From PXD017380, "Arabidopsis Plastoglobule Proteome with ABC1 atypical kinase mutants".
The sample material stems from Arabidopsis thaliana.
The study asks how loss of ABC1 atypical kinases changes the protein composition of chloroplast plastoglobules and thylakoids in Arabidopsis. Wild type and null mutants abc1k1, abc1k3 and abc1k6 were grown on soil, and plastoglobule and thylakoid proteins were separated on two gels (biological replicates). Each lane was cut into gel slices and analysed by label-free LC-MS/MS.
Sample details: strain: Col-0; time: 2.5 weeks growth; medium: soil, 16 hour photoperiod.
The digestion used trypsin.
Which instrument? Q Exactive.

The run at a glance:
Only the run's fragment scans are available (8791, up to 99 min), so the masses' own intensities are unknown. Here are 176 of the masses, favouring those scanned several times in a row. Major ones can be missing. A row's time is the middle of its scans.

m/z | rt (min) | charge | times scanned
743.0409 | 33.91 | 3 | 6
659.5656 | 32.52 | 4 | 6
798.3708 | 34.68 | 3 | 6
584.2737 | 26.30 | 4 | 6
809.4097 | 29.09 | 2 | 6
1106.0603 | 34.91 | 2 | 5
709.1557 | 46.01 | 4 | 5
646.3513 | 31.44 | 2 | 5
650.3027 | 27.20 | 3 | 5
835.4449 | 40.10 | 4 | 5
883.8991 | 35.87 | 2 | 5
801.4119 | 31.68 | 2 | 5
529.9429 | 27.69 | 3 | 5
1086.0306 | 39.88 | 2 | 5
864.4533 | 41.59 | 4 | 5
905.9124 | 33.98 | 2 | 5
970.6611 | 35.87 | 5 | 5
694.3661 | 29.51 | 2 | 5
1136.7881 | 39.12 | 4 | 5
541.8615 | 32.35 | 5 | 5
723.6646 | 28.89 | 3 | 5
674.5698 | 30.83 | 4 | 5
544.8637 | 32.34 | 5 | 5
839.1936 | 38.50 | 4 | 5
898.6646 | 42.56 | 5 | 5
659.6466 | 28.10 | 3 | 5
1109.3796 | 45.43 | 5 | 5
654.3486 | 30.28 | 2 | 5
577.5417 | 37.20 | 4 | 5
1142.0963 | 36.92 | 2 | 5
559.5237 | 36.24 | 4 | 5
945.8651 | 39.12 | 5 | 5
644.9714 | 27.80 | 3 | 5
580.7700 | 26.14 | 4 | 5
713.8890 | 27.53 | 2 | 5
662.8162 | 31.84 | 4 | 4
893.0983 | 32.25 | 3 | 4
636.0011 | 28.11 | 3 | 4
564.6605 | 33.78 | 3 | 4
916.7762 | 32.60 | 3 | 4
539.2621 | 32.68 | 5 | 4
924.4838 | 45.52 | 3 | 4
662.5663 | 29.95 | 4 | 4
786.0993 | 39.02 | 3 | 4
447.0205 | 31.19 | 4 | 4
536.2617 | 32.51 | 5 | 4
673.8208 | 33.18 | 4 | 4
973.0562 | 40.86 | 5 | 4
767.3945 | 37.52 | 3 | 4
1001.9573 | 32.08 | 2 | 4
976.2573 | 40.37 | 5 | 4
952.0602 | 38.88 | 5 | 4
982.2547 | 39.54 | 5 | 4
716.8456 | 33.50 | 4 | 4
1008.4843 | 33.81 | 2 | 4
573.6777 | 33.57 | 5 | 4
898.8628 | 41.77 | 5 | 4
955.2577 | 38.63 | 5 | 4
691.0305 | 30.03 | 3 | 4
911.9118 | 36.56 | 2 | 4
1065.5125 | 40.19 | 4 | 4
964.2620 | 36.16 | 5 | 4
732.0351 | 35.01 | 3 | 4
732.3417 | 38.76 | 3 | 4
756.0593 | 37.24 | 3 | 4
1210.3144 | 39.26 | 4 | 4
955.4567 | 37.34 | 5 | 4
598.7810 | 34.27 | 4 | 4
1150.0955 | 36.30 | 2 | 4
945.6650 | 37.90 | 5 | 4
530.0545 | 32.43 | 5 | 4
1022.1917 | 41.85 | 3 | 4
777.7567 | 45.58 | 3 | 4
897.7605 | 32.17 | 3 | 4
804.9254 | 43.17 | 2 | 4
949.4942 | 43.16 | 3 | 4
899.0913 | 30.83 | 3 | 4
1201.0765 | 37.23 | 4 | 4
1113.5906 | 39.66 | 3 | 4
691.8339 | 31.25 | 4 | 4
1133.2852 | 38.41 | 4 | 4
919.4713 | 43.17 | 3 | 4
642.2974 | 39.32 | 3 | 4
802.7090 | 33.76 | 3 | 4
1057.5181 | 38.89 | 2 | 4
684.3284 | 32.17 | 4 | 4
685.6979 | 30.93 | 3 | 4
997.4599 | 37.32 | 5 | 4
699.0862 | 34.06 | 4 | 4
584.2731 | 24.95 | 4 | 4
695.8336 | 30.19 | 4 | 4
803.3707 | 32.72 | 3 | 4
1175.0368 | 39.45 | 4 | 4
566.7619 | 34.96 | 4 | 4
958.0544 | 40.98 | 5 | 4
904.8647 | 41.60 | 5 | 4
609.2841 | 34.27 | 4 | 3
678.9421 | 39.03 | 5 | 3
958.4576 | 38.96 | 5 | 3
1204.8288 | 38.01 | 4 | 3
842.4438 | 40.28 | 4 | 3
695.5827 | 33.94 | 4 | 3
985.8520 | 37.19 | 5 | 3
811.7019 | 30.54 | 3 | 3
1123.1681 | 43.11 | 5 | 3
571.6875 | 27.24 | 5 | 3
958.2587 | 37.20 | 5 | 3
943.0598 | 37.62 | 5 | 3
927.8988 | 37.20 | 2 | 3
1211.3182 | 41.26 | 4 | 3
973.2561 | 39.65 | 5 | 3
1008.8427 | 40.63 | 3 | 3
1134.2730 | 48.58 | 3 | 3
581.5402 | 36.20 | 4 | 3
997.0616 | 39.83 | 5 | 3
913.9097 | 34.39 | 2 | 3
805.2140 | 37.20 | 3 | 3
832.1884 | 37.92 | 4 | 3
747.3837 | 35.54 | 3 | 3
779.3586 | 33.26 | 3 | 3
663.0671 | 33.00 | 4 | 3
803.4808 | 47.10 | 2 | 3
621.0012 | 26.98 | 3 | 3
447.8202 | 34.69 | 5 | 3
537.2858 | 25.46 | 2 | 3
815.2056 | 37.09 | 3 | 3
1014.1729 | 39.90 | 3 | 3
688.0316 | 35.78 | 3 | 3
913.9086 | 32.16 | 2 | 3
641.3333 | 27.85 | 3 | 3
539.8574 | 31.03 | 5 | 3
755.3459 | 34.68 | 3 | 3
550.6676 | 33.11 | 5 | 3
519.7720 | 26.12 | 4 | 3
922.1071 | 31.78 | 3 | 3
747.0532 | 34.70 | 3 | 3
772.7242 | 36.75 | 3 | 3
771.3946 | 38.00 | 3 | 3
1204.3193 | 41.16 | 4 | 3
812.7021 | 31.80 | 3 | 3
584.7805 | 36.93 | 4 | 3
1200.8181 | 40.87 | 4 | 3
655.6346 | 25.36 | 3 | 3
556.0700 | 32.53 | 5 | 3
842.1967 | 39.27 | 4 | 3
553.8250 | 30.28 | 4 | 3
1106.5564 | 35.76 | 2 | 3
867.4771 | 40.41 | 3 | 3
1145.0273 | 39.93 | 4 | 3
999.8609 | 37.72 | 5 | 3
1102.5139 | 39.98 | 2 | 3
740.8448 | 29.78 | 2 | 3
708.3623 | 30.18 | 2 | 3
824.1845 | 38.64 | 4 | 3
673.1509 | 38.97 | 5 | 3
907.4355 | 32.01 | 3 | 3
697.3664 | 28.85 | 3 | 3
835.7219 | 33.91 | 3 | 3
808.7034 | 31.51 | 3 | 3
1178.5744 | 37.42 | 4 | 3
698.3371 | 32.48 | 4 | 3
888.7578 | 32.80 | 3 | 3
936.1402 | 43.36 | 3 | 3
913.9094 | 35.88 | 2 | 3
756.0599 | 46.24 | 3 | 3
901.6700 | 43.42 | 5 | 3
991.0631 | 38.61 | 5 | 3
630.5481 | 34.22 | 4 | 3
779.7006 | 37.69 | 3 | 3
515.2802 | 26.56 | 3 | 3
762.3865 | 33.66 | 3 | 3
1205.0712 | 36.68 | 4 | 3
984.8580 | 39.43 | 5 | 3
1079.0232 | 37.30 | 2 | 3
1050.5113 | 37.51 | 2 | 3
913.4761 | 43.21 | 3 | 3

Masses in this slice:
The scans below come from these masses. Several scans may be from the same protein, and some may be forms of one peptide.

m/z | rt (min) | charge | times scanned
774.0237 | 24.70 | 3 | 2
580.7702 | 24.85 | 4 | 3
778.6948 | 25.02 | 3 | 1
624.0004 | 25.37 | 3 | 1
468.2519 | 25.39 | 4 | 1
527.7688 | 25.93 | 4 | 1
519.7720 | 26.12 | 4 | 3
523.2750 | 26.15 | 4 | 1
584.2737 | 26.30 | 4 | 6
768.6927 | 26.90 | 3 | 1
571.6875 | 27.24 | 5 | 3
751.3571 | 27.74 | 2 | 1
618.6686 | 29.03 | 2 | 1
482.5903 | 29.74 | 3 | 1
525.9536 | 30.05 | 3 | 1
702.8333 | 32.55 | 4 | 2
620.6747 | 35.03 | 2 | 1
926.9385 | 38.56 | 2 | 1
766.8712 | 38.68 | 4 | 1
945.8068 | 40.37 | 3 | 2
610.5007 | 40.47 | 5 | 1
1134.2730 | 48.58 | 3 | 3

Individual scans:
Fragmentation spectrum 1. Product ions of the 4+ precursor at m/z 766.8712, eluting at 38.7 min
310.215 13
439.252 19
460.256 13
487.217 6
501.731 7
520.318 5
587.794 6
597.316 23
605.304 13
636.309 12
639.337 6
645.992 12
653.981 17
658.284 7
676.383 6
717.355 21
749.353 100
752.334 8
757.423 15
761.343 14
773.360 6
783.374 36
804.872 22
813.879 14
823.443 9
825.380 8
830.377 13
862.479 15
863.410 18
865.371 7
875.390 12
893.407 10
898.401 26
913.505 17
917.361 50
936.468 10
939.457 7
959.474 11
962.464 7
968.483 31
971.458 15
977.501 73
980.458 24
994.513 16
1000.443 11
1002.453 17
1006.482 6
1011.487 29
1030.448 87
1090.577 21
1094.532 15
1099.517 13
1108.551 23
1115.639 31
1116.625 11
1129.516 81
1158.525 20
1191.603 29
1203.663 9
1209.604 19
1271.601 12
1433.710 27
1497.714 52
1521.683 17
Top candidate: YAAISQDSGLVPIVEPEIM(+15.99)LDGEHGIDR with an aluminium ion in place of three protons (+23.958 Da) (unlocalised) (confidence 0.40) / something unlisted (confidence 0.60)
Protein: Fructose-bisphosphate aldolase 1, chloroplastic (FBA1, Q9SJU4), if the peptide is right
Fragment matches:
310.215 13 int(LVP)
439.252 19 unknown
460.256 13 y4
487.217 6 unknown
501.731 7 unknown
520.318 5 unknown
587.794 6 unknown
597.316 23 y5
605.304 13 unknown
636.309 12 y11²⁺
639.337 6 unknown
645.992 12 y17³⁺
653.981 17 unknown
658.284 7 unknown
676.383 6 unknown
717.355 21 y13-CH4SO²⁺
749.353 100 y13²⁺
752.334 8 unknown
757.423 15 unknown
761.343 14 unknown
773.360 6 unknown
783.374 36 y7
804.872 22 y14-H2O²⁺
813.879 14 y14²⁺
823.443 9 unknown
825.380 8 unknown
830.377 13 unknown
862.479 15 unknown
863.410 18 y15²⁺
865.371 7 unknown
875.390 12 unknown
893.407 10 unknown
898.401 26 y8
913.505 17 unknown
917.361 50 b9
936.468 10 unknown
939.457 7 unknown
959.474 11 y17-H2O²⁺
962.464 7 unknown
968.483 31 y17²⁺
971.458 15 unknown
977.501 73 unknown
980.458 24 unknown
994.513 16 unknown
1000.443 11 unknown
1002.453 17 a10
1006.482 6 unknown
1011.487 29 y9
1030.448 87 b10
1090.577 21 unknown
1094.532 15 y10-CH4SO
1099.517 13 unknown
1108.551 23 unknown
1115.639 31 unknown
1116.625 11 unknown
1129.516 81 b11
1158.525 20 y10
1191.603 29 unknown
1203.663 9 unknown
1209.604 19 unknown
1271.601 12 y11
1433.710 27 y13-CH4SO
1497.714 52 y13
1521.683 17 unknown

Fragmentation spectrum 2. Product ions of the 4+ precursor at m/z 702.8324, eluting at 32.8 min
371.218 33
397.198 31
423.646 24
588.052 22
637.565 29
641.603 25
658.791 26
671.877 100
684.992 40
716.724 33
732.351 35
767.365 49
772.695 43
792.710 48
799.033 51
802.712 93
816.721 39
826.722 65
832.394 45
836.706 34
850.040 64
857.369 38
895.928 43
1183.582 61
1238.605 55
Top candidate: no peptide assigned

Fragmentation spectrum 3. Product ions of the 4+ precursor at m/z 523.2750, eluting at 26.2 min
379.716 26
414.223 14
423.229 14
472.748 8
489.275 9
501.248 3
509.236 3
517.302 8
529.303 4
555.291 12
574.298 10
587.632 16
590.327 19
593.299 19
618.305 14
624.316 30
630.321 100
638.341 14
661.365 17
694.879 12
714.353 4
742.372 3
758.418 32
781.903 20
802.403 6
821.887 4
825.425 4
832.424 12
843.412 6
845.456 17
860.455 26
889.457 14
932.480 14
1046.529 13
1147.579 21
Top candidate: ALQNTC(+71.04)LKTWGGKEENVK (confidence 0.90)
Protein: Fructose-bisphosphate aldolase 1, chloroplastic (FBA1, Q9SJU4)
Fragment matches:
379.716 26 unknown
414.223 14 unknown
423.229 14 unknown
472.748 8 unknown
489.275 9 y4
501.248 3 unknown
509.236 3 unknown
517.302 8 unknown
529.303 4 unknown
555.291 12 y14³⁺
574.298 10 y10²⁺
587.632 16 unknown
590.327 19 unknown
593.299 19 y15³⁺
618.305 14 y5
624.316 30 unknown
630.321 100 unknown
638.341 14 y11²⁺
661.365 17 unknown
694.879 12 y12²⁺
714.353 4 unknown
742.372 3 unknown
758.418 32 unknown
781.903 20 y13²⁺
802.403 6 unknown
821.887 4 unknown
825.425 4 unknown
832.424 12 y14²⁺
843.412 6 y8-NH3
845.456 17 unknown
860.455 26 y8
889.457 14 y15²⁺
932.480 14 unknown
1046.529 13 y9
1147.579 21 y10

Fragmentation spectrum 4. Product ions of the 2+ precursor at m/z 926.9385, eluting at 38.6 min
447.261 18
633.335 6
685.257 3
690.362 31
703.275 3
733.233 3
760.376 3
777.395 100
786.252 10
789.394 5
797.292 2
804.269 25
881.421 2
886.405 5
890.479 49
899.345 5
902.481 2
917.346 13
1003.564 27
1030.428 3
Top candidate: unassigned

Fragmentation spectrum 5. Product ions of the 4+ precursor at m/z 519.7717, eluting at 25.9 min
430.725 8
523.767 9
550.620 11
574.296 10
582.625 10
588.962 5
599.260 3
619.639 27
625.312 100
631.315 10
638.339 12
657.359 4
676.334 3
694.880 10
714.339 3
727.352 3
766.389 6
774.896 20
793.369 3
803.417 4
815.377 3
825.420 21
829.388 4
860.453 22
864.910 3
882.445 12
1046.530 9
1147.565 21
Against scan 3, this peptide measures about 14.01 Da lighter. The peaks in common include scan 3's y8, y9, y10, y10²⁺, y11²⁺ and y12²⁺. Shifted by that mass, divided by the ion's charge: scan 3's y13²⁺ to 774.896, y14²⁺ to 825.420, y14³⁺ to 550.620, y15²⁺ to 882.445.
Top candidate: ALQNTC(+57.02)LKTWGGKEENVK (confidence 0.99)
Protein: Fructose-bisphosphate aldolase 1, chloroplastic (FBA1, Q9SJU4)
Fragment matches:
430.725 8 y8²⁺
523.767 9 y9²⁺
550.620 11 y14³⁺
574.296 10 y10²⁺
582.625 10 unknown
588.962 5 unknown
599.260 3 unknown
619.639 27 unknown
625.312 100 unknown
631.315 10 y16³⁺
638.339 12 y11²⁺
657.359 4 unknown
676.334 3 unknown
694.880 10 y12²⁺
714.339 3 unknown
727.352 3 unknown
766.389 6 y13-NH3²⁺
774.896 20 y13²⁺
793.369 3 unknown
803.417 4 y7
815.377 3 unknown
825.420 21 y14²⁺
829.388 4 unknown
860.453 22 y8
864.910 3 unknown
882.445 12 y15²⁺
1046.530 9 y9
1147.565 21 y10

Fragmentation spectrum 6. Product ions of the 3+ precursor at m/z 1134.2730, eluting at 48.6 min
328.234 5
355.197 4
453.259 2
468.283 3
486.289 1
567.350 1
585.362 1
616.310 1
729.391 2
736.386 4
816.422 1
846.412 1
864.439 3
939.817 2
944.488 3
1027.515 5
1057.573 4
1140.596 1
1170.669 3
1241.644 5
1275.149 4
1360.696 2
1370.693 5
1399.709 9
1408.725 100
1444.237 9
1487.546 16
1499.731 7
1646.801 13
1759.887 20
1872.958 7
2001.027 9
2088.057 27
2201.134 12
Top candidate: TLLVSAPGLGQYISGAILFEETLYQSTTDGKK (confidence 0.99)
Protein: Fructose-bisphosphate aldolase 1, chloroplastic (FBA1, Q9SJU4)
Fragment matches:
328.234 5 unknown
355.197 4 int(VSAP)
453.259 2 unknown
468.283 3 unknown
486.289 1 unknown
567.350 1 b6-H2O
585.362 1 b6
616.310 1 int(PGLGQY)
729.391 2 unknown
736.386 4 y7
816.422 1 unknown
846.412 1 unknown
864.439 3 y8
939.817 2 unknown
944.488 3 unknown
1027.515 5 y9
1057.573 4 unknown
1140.596 1 y10
1170.669 3 unknown
1241.644 5 y11
1275.149 4 y23²⁺
1360.696 2 unknown
1370.693 5 y12
1399.709 9 y26-H2O²⁺
1408.725 100 y26²⁺
1444.237 9 y27²⁺
1487.546 16 unknown
1499.731 7 y13
1646.801 13 y14
1759.887 20 y15
1872.958 7 y16
2001.027 9 y18
2088.057 27 y19
2201.134 12 y20

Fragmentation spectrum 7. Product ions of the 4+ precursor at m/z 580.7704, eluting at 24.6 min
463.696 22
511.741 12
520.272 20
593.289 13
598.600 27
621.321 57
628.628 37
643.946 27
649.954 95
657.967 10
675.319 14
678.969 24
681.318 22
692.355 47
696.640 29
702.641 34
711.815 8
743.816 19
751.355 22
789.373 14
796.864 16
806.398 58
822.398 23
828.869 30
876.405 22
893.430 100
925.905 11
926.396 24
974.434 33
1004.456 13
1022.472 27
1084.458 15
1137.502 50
Top candidate: TIASPGHGIM(+15.99)AMDESNATC(+57.02)GKR (confidence 0.80) / TIASPGHGIMAM(+15.99)DESNATC(+57.02)GKR (confidence 0.15)
The site of the modification is ambiguous.
Protein: Fructose-bisphosphate aldolase 1, chloroplastic (FBA1, Q9SJU4)
Fragment matches under the best match:
463.696 22 unknown
511.741 12 y9²⁺
520.272 20 y4
593.289 13 unknown
598.600 27 y16³⁺
621.321 57 y5
628.628 37 unknown
643.946 27 unknown
649.954 95 y18³⁺
657.967 10 unknown
675.319 14 unknown
678.969 24 y19³⁺
681.318 22 unknown
692.355 47 y6
696.640 29 unknown
702.641 34 y20³⁺
711.815 8 y13-CH4SO²⁺
743.816 19 y13²⁺
751.355 22 unknown
789.373 14 y7-NH3
796.864 16 y15-CH4SO²⁺
806.398 58 y7
822.398 23 unknown
828.869 30 y15²⁺
876.405 22 y8-NH3
893.430 100 y8
925.905 11 y17²⁺
926.396 24 unknown
974.434 33 y18²⁺
1004.456 13 y9-H2O
1022.472 27 y9
1084.458 15 unknown
1137.502 50 y10

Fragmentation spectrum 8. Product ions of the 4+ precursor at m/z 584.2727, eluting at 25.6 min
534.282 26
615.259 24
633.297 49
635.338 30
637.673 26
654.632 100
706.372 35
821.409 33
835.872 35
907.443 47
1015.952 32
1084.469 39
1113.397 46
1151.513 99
Top candidate: TIASPGHGIM(+15.99)AMDESNATC(+57.02)GK(+14.02)R (confidence 0.25) / TIASPGHGIMAM(+15.99)DESNATC(+57.02)GK(+14.02)R (confidence 0.10) / something unlisted (confidence 0.65)
The site of the modification is ambiguous.
Protein: Fructose-bisphosphate aldolase 1, chloroplastic (FBA1, Q9SJU4), if the peptide is right
Fragment matches under the best match:
534.282 26 y4
615.259 24 unknown
633.297 49 unknown
635.338 30 y5
637.673 26 unknown
654.632 100 y18³⁺
706.372 35 y6
821.409 33 unknown
835.872 35 y15²⁺
907.443 47 y8
1015.952 32 y19-H2O²⁺
1084.469 39 unknown
1113.397 46 unknown
1151.513 99 y10

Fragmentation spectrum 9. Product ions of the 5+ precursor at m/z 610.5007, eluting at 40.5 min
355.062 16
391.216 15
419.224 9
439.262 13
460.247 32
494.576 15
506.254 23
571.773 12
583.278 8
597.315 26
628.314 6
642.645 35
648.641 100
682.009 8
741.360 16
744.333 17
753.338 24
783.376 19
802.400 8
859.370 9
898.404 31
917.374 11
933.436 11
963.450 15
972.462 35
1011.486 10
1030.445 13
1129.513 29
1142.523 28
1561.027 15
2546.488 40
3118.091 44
Top candidate: YAAISQDSGLVPIVEPEIMLDGEHGIDR and an aluminium ion in place of three protons (+23.958 Da), position not fixed by the fragments (confidence 0.40) / something unlisted (confidence 0.60)
Protein: Fructose-bisphosphate aldolase 1, chloroplastic (FBA1, Q9SJU4), if the peptide is right
Fragment matches:
355.062 16 unknown
391.216 15 unknown
419.224 9 b4
439.262 13 unknown
460.247 32 y4
494.576 15 y13³⁺
506.254 23 b5
571.773 12 y10²⁺
583.278 8 unknown
597.315 26 y5
628.314 6 y11²⁺
642.645 35 unknown
648.641 100 unknown
682.009 8 unknown
741.360 16 y13²⁺
744.333 17 unknown
753.338 24 unknown
783.376 19 y7
802.400 8 unknown
859.370 9 unknown
898.404 31 y8
917.374 11 b9
933.436 11 unknown
963.450 15 unknown
972.462 35 unknown
1011.486 10 y9
1030.445 13 b10
1129.513 29 b11
1142.523 28 y10
1561.027 15 unknown
2546.488 40 unknown
3118.091 44 unknown

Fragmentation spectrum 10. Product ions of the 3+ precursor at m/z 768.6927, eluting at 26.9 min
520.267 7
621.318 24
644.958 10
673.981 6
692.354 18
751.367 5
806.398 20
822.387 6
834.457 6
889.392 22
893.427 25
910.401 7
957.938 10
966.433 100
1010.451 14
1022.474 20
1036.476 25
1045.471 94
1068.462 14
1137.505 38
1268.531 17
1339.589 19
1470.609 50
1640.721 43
Top candidate: TIASPGHGIMAMDESNATC(+57.02)GKR (confidence 0.99)
Protein: Fructose-bisphosphate aldolase 1, chloroplastic (FBA1, Q9SJU4)
Fragment matches:
520.267 7 y4
621.318 24 y5
644.958 10 unknown
673.981 6 unknown
692.354 18 y6
751.367 5 unknown
806.398 20 y7
822.387 6 unknown
834.457 6 b9
889.392 22 y16²⁺
893.427 25 y8
910.401 7 unknown
957.938 10 unknown
966.433 100 y18²⁺
1010.451 14 unknown
1022.474 20 y9
1036.476 25 y20-H2O²⁺
1045.471 94 y20²⁺
1068.462 14 unknown
1137.505 38 y10
1268.531 17 y11
1339.589 19 y12
1470.609 50 y13
1640.721 43 y15

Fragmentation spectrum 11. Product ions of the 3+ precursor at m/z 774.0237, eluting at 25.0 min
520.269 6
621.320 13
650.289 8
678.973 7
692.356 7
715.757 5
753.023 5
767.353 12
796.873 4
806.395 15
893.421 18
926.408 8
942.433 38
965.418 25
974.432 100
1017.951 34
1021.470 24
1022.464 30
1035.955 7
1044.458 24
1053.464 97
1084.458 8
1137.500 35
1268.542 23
Against scan 10, the neutral mass is about 15.99 Da heavier. Recurring here: that scan's y4, y5, y6, y7, y8, y9, y10 and y11. Moved by the same mass, divided by the ion's charge: that scan's y18²⁺ to 974.432, y20²⁺ to 1053.464.
Top candidate: TIASPGHGIM(+15.99)AMDESNATC(+57.02)GKR (confidence 0.95)
Protein: Fructose-bisphosphate aldolase 1, chloroplastic (FBA1, Q9SJU4)
Fragment matches:
520.269 6 y4
621.320 13 y5
650.289 8 unknown
678.973 7 unknown
692.356 7 y6
715.757 5 unknown
753.023 5 unknown
767.353 12 unknown
796.873 4 unknown
806.395 15 y7
893.421 18 y8
926.408 8 unknown
942.433 38 y18-CH4SO²⁺
965.418 25 y18-H2O²⁺
974.432 100 y18²⁺
1017.951 34 y19²⁺
1021.470 24 y20-CH4SO²⁺
1022.464 30 y9
1035.955 7 unknown
1044.458 24 y20-H2O²⁺
1053.464 97 y20²⁺
1084.458 8 unknown
1137.500 35 y10
1268.542 23 y11

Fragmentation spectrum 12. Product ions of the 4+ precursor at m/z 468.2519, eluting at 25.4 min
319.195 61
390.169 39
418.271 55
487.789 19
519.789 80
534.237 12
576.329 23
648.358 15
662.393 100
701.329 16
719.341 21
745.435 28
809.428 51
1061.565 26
Top candidate: GKPYEGSITKM(+15.99)PFVATK (confidence 0.90)
Protein: Aminomethyltransferase, mitochondrial (GDCST, O65396)
Fragment matches:
319.195 61 y3
390.169 39 int(PYE)
418.271 55 y4
487.789 19 y9-CH4SO²⁺
519.789 80 y9²⁺
534.237 12 unknown
576.329 23 y10²⁺
648.358 15 y12²⁺
662.393 100 y6
701.329 16 b7-H2O
719.341 21 b7
745.435 28 unknown
809.428 51 y7
1061.565 26 b10

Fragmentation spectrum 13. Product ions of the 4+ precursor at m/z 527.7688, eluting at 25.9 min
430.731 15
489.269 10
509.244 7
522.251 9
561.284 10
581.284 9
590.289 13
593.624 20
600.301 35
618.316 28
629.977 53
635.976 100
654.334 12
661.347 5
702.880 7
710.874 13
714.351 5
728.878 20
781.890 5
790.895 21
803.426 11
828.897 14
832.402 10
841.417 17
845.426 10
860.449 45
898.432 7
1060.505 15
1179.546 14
Against scan 5, this peptide measures about 31.99 Da heavier. Recurring here: scan 5's y7, y8 and y8²⁺. Shifted by that mass, divided by the ion's charge: that scan's y10 to 1179.546, y10²⁺ to 590.289, y11²⁺ to 654.334, y12²⁺ to 710.874, y13²⁺ to 790.895.
Top candidate: ALQNTC(+57.02)LKTW(+31.99)GGKEENVK (confidence 0.85) / something unlisted (confidence 0.15)
Protein: Fructose-bisphosphate aldolase 1, chloroplastic (FBA1, Q9SJU4)
Fragment matches:
430.731 15 y8²⁺
489.269 10 y4
509.244 7 unknown
522.251 9 unknown
561.284 10 y14³⁺
581.284 9 y10-H2O²⁺
590.289 13 y10²⁺
593.624 20 unknown
600.301 35 y5-H2O
618.316 28 y5
629.977 53 unknown
635.976 100 unknown
654.334 12 y11²⁺
661.347 5 unknown
702.880 7 unknown
710.874 13 y12²⁺
714.351 5 unknown
728.878 20 unknown
781.890 5 y13-H2O²⁺
790.895 21 y13²⁺
803.426 11 y7
828.897 14 unknown
832.402 10 y14-H2O²⁺
841.417 17 y14²⁺
845.426 10 unknown
860.449 45 y8
898.432 7 y15²⁺
1060.505 15 y9-H2O
1179.546 14 y10

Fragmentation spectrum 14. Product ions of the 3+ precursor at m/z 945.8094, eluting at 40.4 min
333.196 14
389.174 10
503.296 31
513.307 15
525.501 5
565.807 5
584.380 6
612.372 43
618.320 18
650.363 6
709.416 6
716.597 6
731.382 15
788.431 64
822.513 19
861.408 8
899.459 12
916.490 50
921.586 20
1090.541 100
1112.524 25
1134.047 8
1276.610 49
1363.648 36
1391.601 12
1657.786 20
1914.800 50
Top candidate: VDKGLVPLVGSYDESWC(+71.04)QGLDGLASR (confidence 0.40) / something unlisted (confidence 0.60)
Protein: Fructose-bisphosphate aldolase 1, chloroplastic (FBA1, Q9SJU4), if the peptide is right
Fragment matches:
333.196 14 unknown
389.174 10 unknown
503.296 31 y5
513.307 15 b5
525.501 5 unknown
565.807 5 unknown
584.380 6 a6
612.372 43 b6
618.320 18 y6
650.363 6 unknown
709.416 6 b7
716.597 6 unknown
731.382 15 unknown
788.431 64 y8
822.513 19 b8
861.408 8 unknown
899.459 12 y9-NH3
916.490 50 y9
921.586 20 b9
1090.541 100 y10
1112.524 25 y20²⁺
1134.047 8 unknown
1276.610 49 y11
1363.648 36 y12
1391.601 12 unknown
1657.786 20 unknown
1914.800 50 y17

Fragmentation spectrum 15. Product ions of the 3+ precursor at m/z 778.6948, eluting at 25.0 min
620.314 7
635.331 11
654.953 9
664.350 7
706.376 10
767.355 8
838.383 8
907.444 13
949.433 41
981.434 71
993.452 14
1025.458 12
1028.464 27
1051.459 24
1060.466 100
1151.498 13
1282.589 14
Top candidate: TIASPGHGIM(+15.99)AMDESNATC(+57.02)GK(+14.02)R (confidence 0.15) / TIASPGHGIMAM(+15.99)DESNATC(+57.02)GK(+14.02)R (confidence 0.10) / TIASP(+15.99)GHGIMAMDESNATC(+57.02)GK(+14.02)R (confidence 0.10) / something unlisted (confidence 0.65)
The site of the modification is ambiguous.
Protein: Fructose-bisphosphate aldolase 1, chloroplastic (FBA1, Q9SJU4), if the peptide is right
Fragment matches under the best match:
620.314 7 unknown
635.331 11 y5
654.953 9 unknown
664.350 7 b7
706.376 10 y6
767.355 8 unknown
838.383 8 unknown
907.444 13 y8
949.433 41 y18-CH4SO²⁺
981.434 71 y18²⁺
993.452 14 unknown
1025.458 12 unknown
1028.464 27 unknown
1051.459 24 y20-H2O²⁺
1060.466 100 y20²⁺
1151.498 13 y10
1282.589 14 unknown

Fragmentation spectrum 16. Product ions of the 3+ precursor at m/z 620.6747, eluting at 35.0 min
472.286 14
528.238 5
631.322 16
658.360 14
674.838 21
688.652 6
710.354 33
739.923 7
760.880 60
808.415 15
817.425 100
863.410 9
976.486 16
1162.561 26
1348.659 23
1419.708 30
Top candidate: IILTASGGAFRDWPVEK (confidence 0.90)
Protein: 1-deoxy-D-xylulose 5-phosphate reductoisomerase, chloroplastic (DXR, Q9XFS9)
Fragment matches:
472.286 14 unknown
528.238 5 unknown
631.322 16 y11²⁺
658.360 14 y5
674.838 21 y12²⁺
688.652 6 unknown
710.354 33 y13²⁺
739.923 7 unknown
760.880 60 y14²⁺
808.415 15 y15-H2O²⁺
817.425 100 y15²⁺
863.410 9 unknown
976.486 16 unknown
1162.561 26 unknown
1348.659 23 y12
1419.708 30 y13

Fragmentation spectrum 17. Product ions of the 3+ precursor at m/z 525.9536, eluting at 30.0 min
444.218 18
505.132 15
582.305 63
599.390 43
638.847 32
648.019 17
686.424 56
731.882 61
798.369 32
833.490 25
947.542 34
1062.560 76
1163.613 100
Top candidate: IGEITS(+27.99)GGFSPNLKK (confidence 0.90)
Protein: Aminomethyltransferase, mitochondrial (GDCST, O65396)
Fragment matches:
444.218 18 unknown
505.132 15 unknown
582.305 63 y11²⁺
599.390 43 y5
638.847 32 y12²⁺
648.019 17 unknown
686.424 56 y6
731.882 61 y14²⁺
798.369 32 unknown
833.490 25 y7
947.542 34 y9
1062.560 76 y10
1163.613 100 y11

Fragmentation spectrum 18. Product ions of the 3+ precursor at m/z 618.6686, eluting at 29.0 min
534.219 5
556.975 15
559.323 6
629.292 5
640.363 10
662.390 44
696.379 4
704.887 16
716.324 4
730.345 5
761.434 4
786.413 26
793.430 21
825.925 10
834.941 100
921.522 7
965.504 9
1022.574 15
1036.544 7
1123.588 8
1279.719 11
Against scan 12, the neutral mass is about 15.99 Da lighter. Shared peaks include scan 12's y6. Moved by the same mass, divided by the ion's charge: scan 12's y7 to 793.430, y12²⁺ to 640.363.
Top candidate: GKPYEGSITKMPFVATK (confidence 0.99)
Protein: Aminomethyltransferase, mitochondrial (GDCST, O65396)
Fragment matches:
534.219 5 int(PYEGS)
556.975 15 unknown
559.323 6 y10-H2O²⁺
629.292 5 unknown
640.363 10 y12²⁺
662.390 44 y6
696.379 4 y13-NH3²⁺
704.887 16 y13²⁺
716.324 4 unknown
730.345 5 unknown
761.434 4 unknown
786.413 26 y14²⁺
793.430 21 y7
825.925 10 y15-H2O²⁺
834.941 100 y15²⁺
921.522 7 y8
965.504 9 unknown
1022.574 15 y9
1036.544 7 unknown
1123.588 8 unknown
1279.719 11 y12

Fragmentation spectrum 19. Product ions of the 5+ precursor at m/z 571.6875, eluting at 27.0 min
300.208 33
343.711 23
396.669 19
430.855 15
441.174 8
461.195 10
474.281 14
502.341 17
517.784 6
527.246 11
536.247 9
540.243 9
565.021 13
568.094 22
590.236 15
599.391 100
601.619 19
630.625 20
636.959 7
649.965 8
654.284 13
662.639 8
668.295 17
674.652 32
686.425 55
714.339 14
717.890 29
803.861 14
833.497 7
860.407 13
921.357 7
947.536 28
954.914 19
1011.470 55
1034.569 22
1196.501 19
Against scan 17, this peptide measures about 1278.56 Da heavier. Recurring here: that scan's y5, y6, y7 and y9.
Top candidate: SHSEVHDESGNKIGEITSGGFSPNLKK (confidence 0.99)
Protein: Aminomethyltransferase, mitochondrial (GDCST, O65396)
Fragment matches:
300.208 33 unknown
343.711 23 y6²⁺
396.669 19 b7²⁺
430.855 15 unknown
441.174 8 b4
461.195 10 b8²⁺
474.281 14 unknown
502.341 17 y4
517.784 6 y10²⁺
527.246 11 unknown
536.247 9 b15³⁺
540.243 9 b5
565.021 13 unknown
568.094 22 precursor-H2O⁵⁺
590.236 15 b11²⁺
599.391 100 y5
601.619 19 unknown
630.625 20 unknown
636.959 7 unknown
649.965 8 unknown
654.284 13 b12²⁺
662.639 8 unknown
668.295 17 unknown
674.652 32 b20³⁺
686.425 55 y6
714.339 14 unknown
717.890 29 y14²⁺
803.861 14 b15²⁺
833.497 7 y7
860.407 13 b16²⁺
921.357 7 b8
947.536 28 y9
954.914 19 unknown
1011.470 55 b20²⁺
1034.569 22 y10
1196.501 19 unknown

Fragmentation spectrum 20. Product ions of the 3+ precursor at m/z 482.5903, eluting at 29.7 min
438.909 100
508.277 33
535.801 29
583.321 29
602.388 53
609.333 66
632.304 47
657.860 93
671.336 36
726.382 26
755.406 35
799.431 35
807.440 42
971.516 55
Top candidate: MPFVATKYYKPT (confidence 0.99)
Protein: Aminomethyltransferase, mitochondrial (GDCST, O65396)
Fragment matches:
438.909 100 y11³⁺
508.277 33 y4
535.801 29 y9²⁺
583.321 29 int(KYYK)
602.388 53 unknown
609.333 66 y10²⁺
632.304 47 unknown
657.860 93 y11²⁺
671.336 36 y5
726.382 26 unknown
755.406 35 unknown
799.431 35 y6
807.440 42 unknown
971.516 55 y8

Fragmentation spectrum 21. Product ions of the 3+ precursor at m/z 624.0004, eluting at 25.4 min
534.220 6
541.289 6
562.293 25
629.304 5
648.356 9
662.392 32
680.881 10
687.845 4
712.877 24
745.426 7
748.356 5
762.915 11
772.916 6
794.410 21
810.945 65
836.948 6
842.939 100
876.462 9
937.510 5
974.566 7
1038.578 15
Against scan 18, the neutral mass is about 16.00 Da heavier. Recurring here: that scan's y6. Shifted by that mass, divided by the ion's charge: scan 18's y8 to 937.510, y9 to 1038.578, y12²⁺ to 648.356, y13²⁺ to 712.877, y14²⁺ to 794.410.
Top candidate: GKPYEGSITKM(+15.99)PFVATK (confidence 0.90)
Protein: Aminomethyltransferase, mitochondrial (GDCST, O65396)
Fragment matches:
534.220 6 int(PYEGS)
541.289 6 unknown
562.293 25 y15³⁺
629.304 5 unknown
648.356 9 y12²⁺
662.392 32 y6
680.881 10 y13-CH4SO²⁺
687.845 4 unknown
712.877 24 y13²⁺
745.426 7 y7-CH4SO
748.356 5 unknown
762.915 11 unknown
772.916 6 unknown
794.410 21 y14²⁺
810.945 65 unknown
836.948 6 unknown
842.939 100 y15²⁺
876.462 9 unknown
937.510 5 y8
974.566 7 y9-CH4SO
1038.578 15 y9

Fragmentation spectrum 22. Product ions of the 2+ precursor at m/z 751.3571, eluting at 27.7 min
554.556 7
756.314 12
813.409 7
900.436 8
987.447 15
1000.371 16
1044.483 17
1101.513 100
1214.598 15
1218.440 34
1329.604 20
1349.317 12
Top candidate: TADLGGSSTTTDFTK (confidence 0.99)
Protein: Isocitrate dehydrogenase [NAD] catalytic subunit 6, mitochondrial (IDH6, Q8LG77)
Fragment matches:
554.556 7 unknown
756.314 12 unknown
813.409 7 y7
900.436 8 y8
987.447 15 y9
1000.371 16 unknown
1044.483 17 y10
1101.513 100 y11
1214.598 15 y12
1218.440 34 unknown
1329.604 20 y13
1349.317 12 unknown

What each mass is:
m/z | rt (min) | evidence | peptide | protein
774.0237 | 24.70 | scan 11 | TIASPGHGIM(+15.99)AMDESNATC(+57.02)GKR | FBA1
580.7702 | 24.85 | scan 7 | TIASPGHGIM(+15.99)AMDESNATC(+57.02)GKR (site uncertain) | FBA1
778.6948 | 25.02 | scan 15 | TIASPGHGIM(+15.99)AMDESNATC(+57.02)GK(+14.02)R (only a guess) | FBA1, if the peptide is right
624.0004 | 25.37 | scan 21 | GKPYEGSITKM(+15.99)PFVATK | GDCST
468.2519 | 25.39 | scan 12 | GKPYEGSITKM(+15.99)PFVATK | GDCST
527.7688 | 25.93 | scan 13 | ALQNTC(+57.02)LKTW(+31.99)GGKEENVK | FBA1
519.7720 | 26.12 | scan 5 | ALQNTC(+57.02)LKTWGGKEENVK | FBA1
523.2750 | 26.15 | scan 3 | ALQNTC(+71.04)LKTWGGKEENVK | FBA1
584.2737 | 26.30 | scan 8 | TIASPGHGIM(+15.99)AMDESNATC(+57.02)GK(+14.02)R (only a guess) | FBA1, if the peptide is right
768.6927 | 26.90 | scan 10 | TIASPGHGIMAMDESNATC(+57.02)GKR | FBA1
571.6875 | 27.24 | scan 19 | SHSEVHDESGNKIGEITSGGFSPNLKK | GDCST
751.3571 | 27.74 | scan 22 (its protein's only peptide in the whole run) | TADLGGSSTTTDFTK | IDH6 (rests on one peptide)
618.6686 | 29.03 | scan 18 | GKPYEGSITKMPFVATK | GDCST
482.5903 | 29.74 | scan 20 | MPFVATKYYKPT | GDCST
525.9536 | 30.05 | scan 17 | IGEITS(+27.99)GGFSPNLKK | GDCST
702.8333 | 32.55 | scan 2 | not assigned | -
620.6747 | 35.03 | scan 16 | IILTASGGAFRDWPVEK | DXR
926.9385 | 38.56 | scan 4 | not assigned | -
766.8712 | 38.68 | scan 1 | YAAISQDSGLVPIVEPEIM(+15.99)LDGEHGIDR plus an aluminium ion in place of three protons (+23.958 Da), site not determined (only a guess) | FBA1, if the peptide is right
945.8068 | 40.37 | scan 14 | VDKGLVPLVGSYDESWC(+71.04)QGLDGLASR (only a guess) | FBA1, if the peptide is right
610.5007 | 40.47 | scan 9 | YAAISQDSGLVPIVEPEIMLDGEHGIDR plus an aluminium ion in place of three protons (+23.958 Da), site not determined (only a guess) | FBA1, if the peptide is right
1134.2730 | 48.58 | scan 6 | TLLVSAPGLGQYISGAILFEETLYQSTTDGKK | FBA1

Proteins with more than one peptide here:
- Scans 3, 5, 6, 7, 10, 11 and 13: 3 peptides of Fructose-bisphosphate aldolase 1, chloroplastic (FBA1, Q9SJU4). These scans cover residues 62-83, 101-132 and 341-358 of its 399 residues. Scans 1, 8, 9, 14 and 15 may belong here too.
- Scans 12, 17, 18, 19, 20 and 21: 4 peptides of Aminomethyltransferase, mitochondrial (GDCST, O65396). These scans cover residues 337-363 and 387-408 of its 408 residues.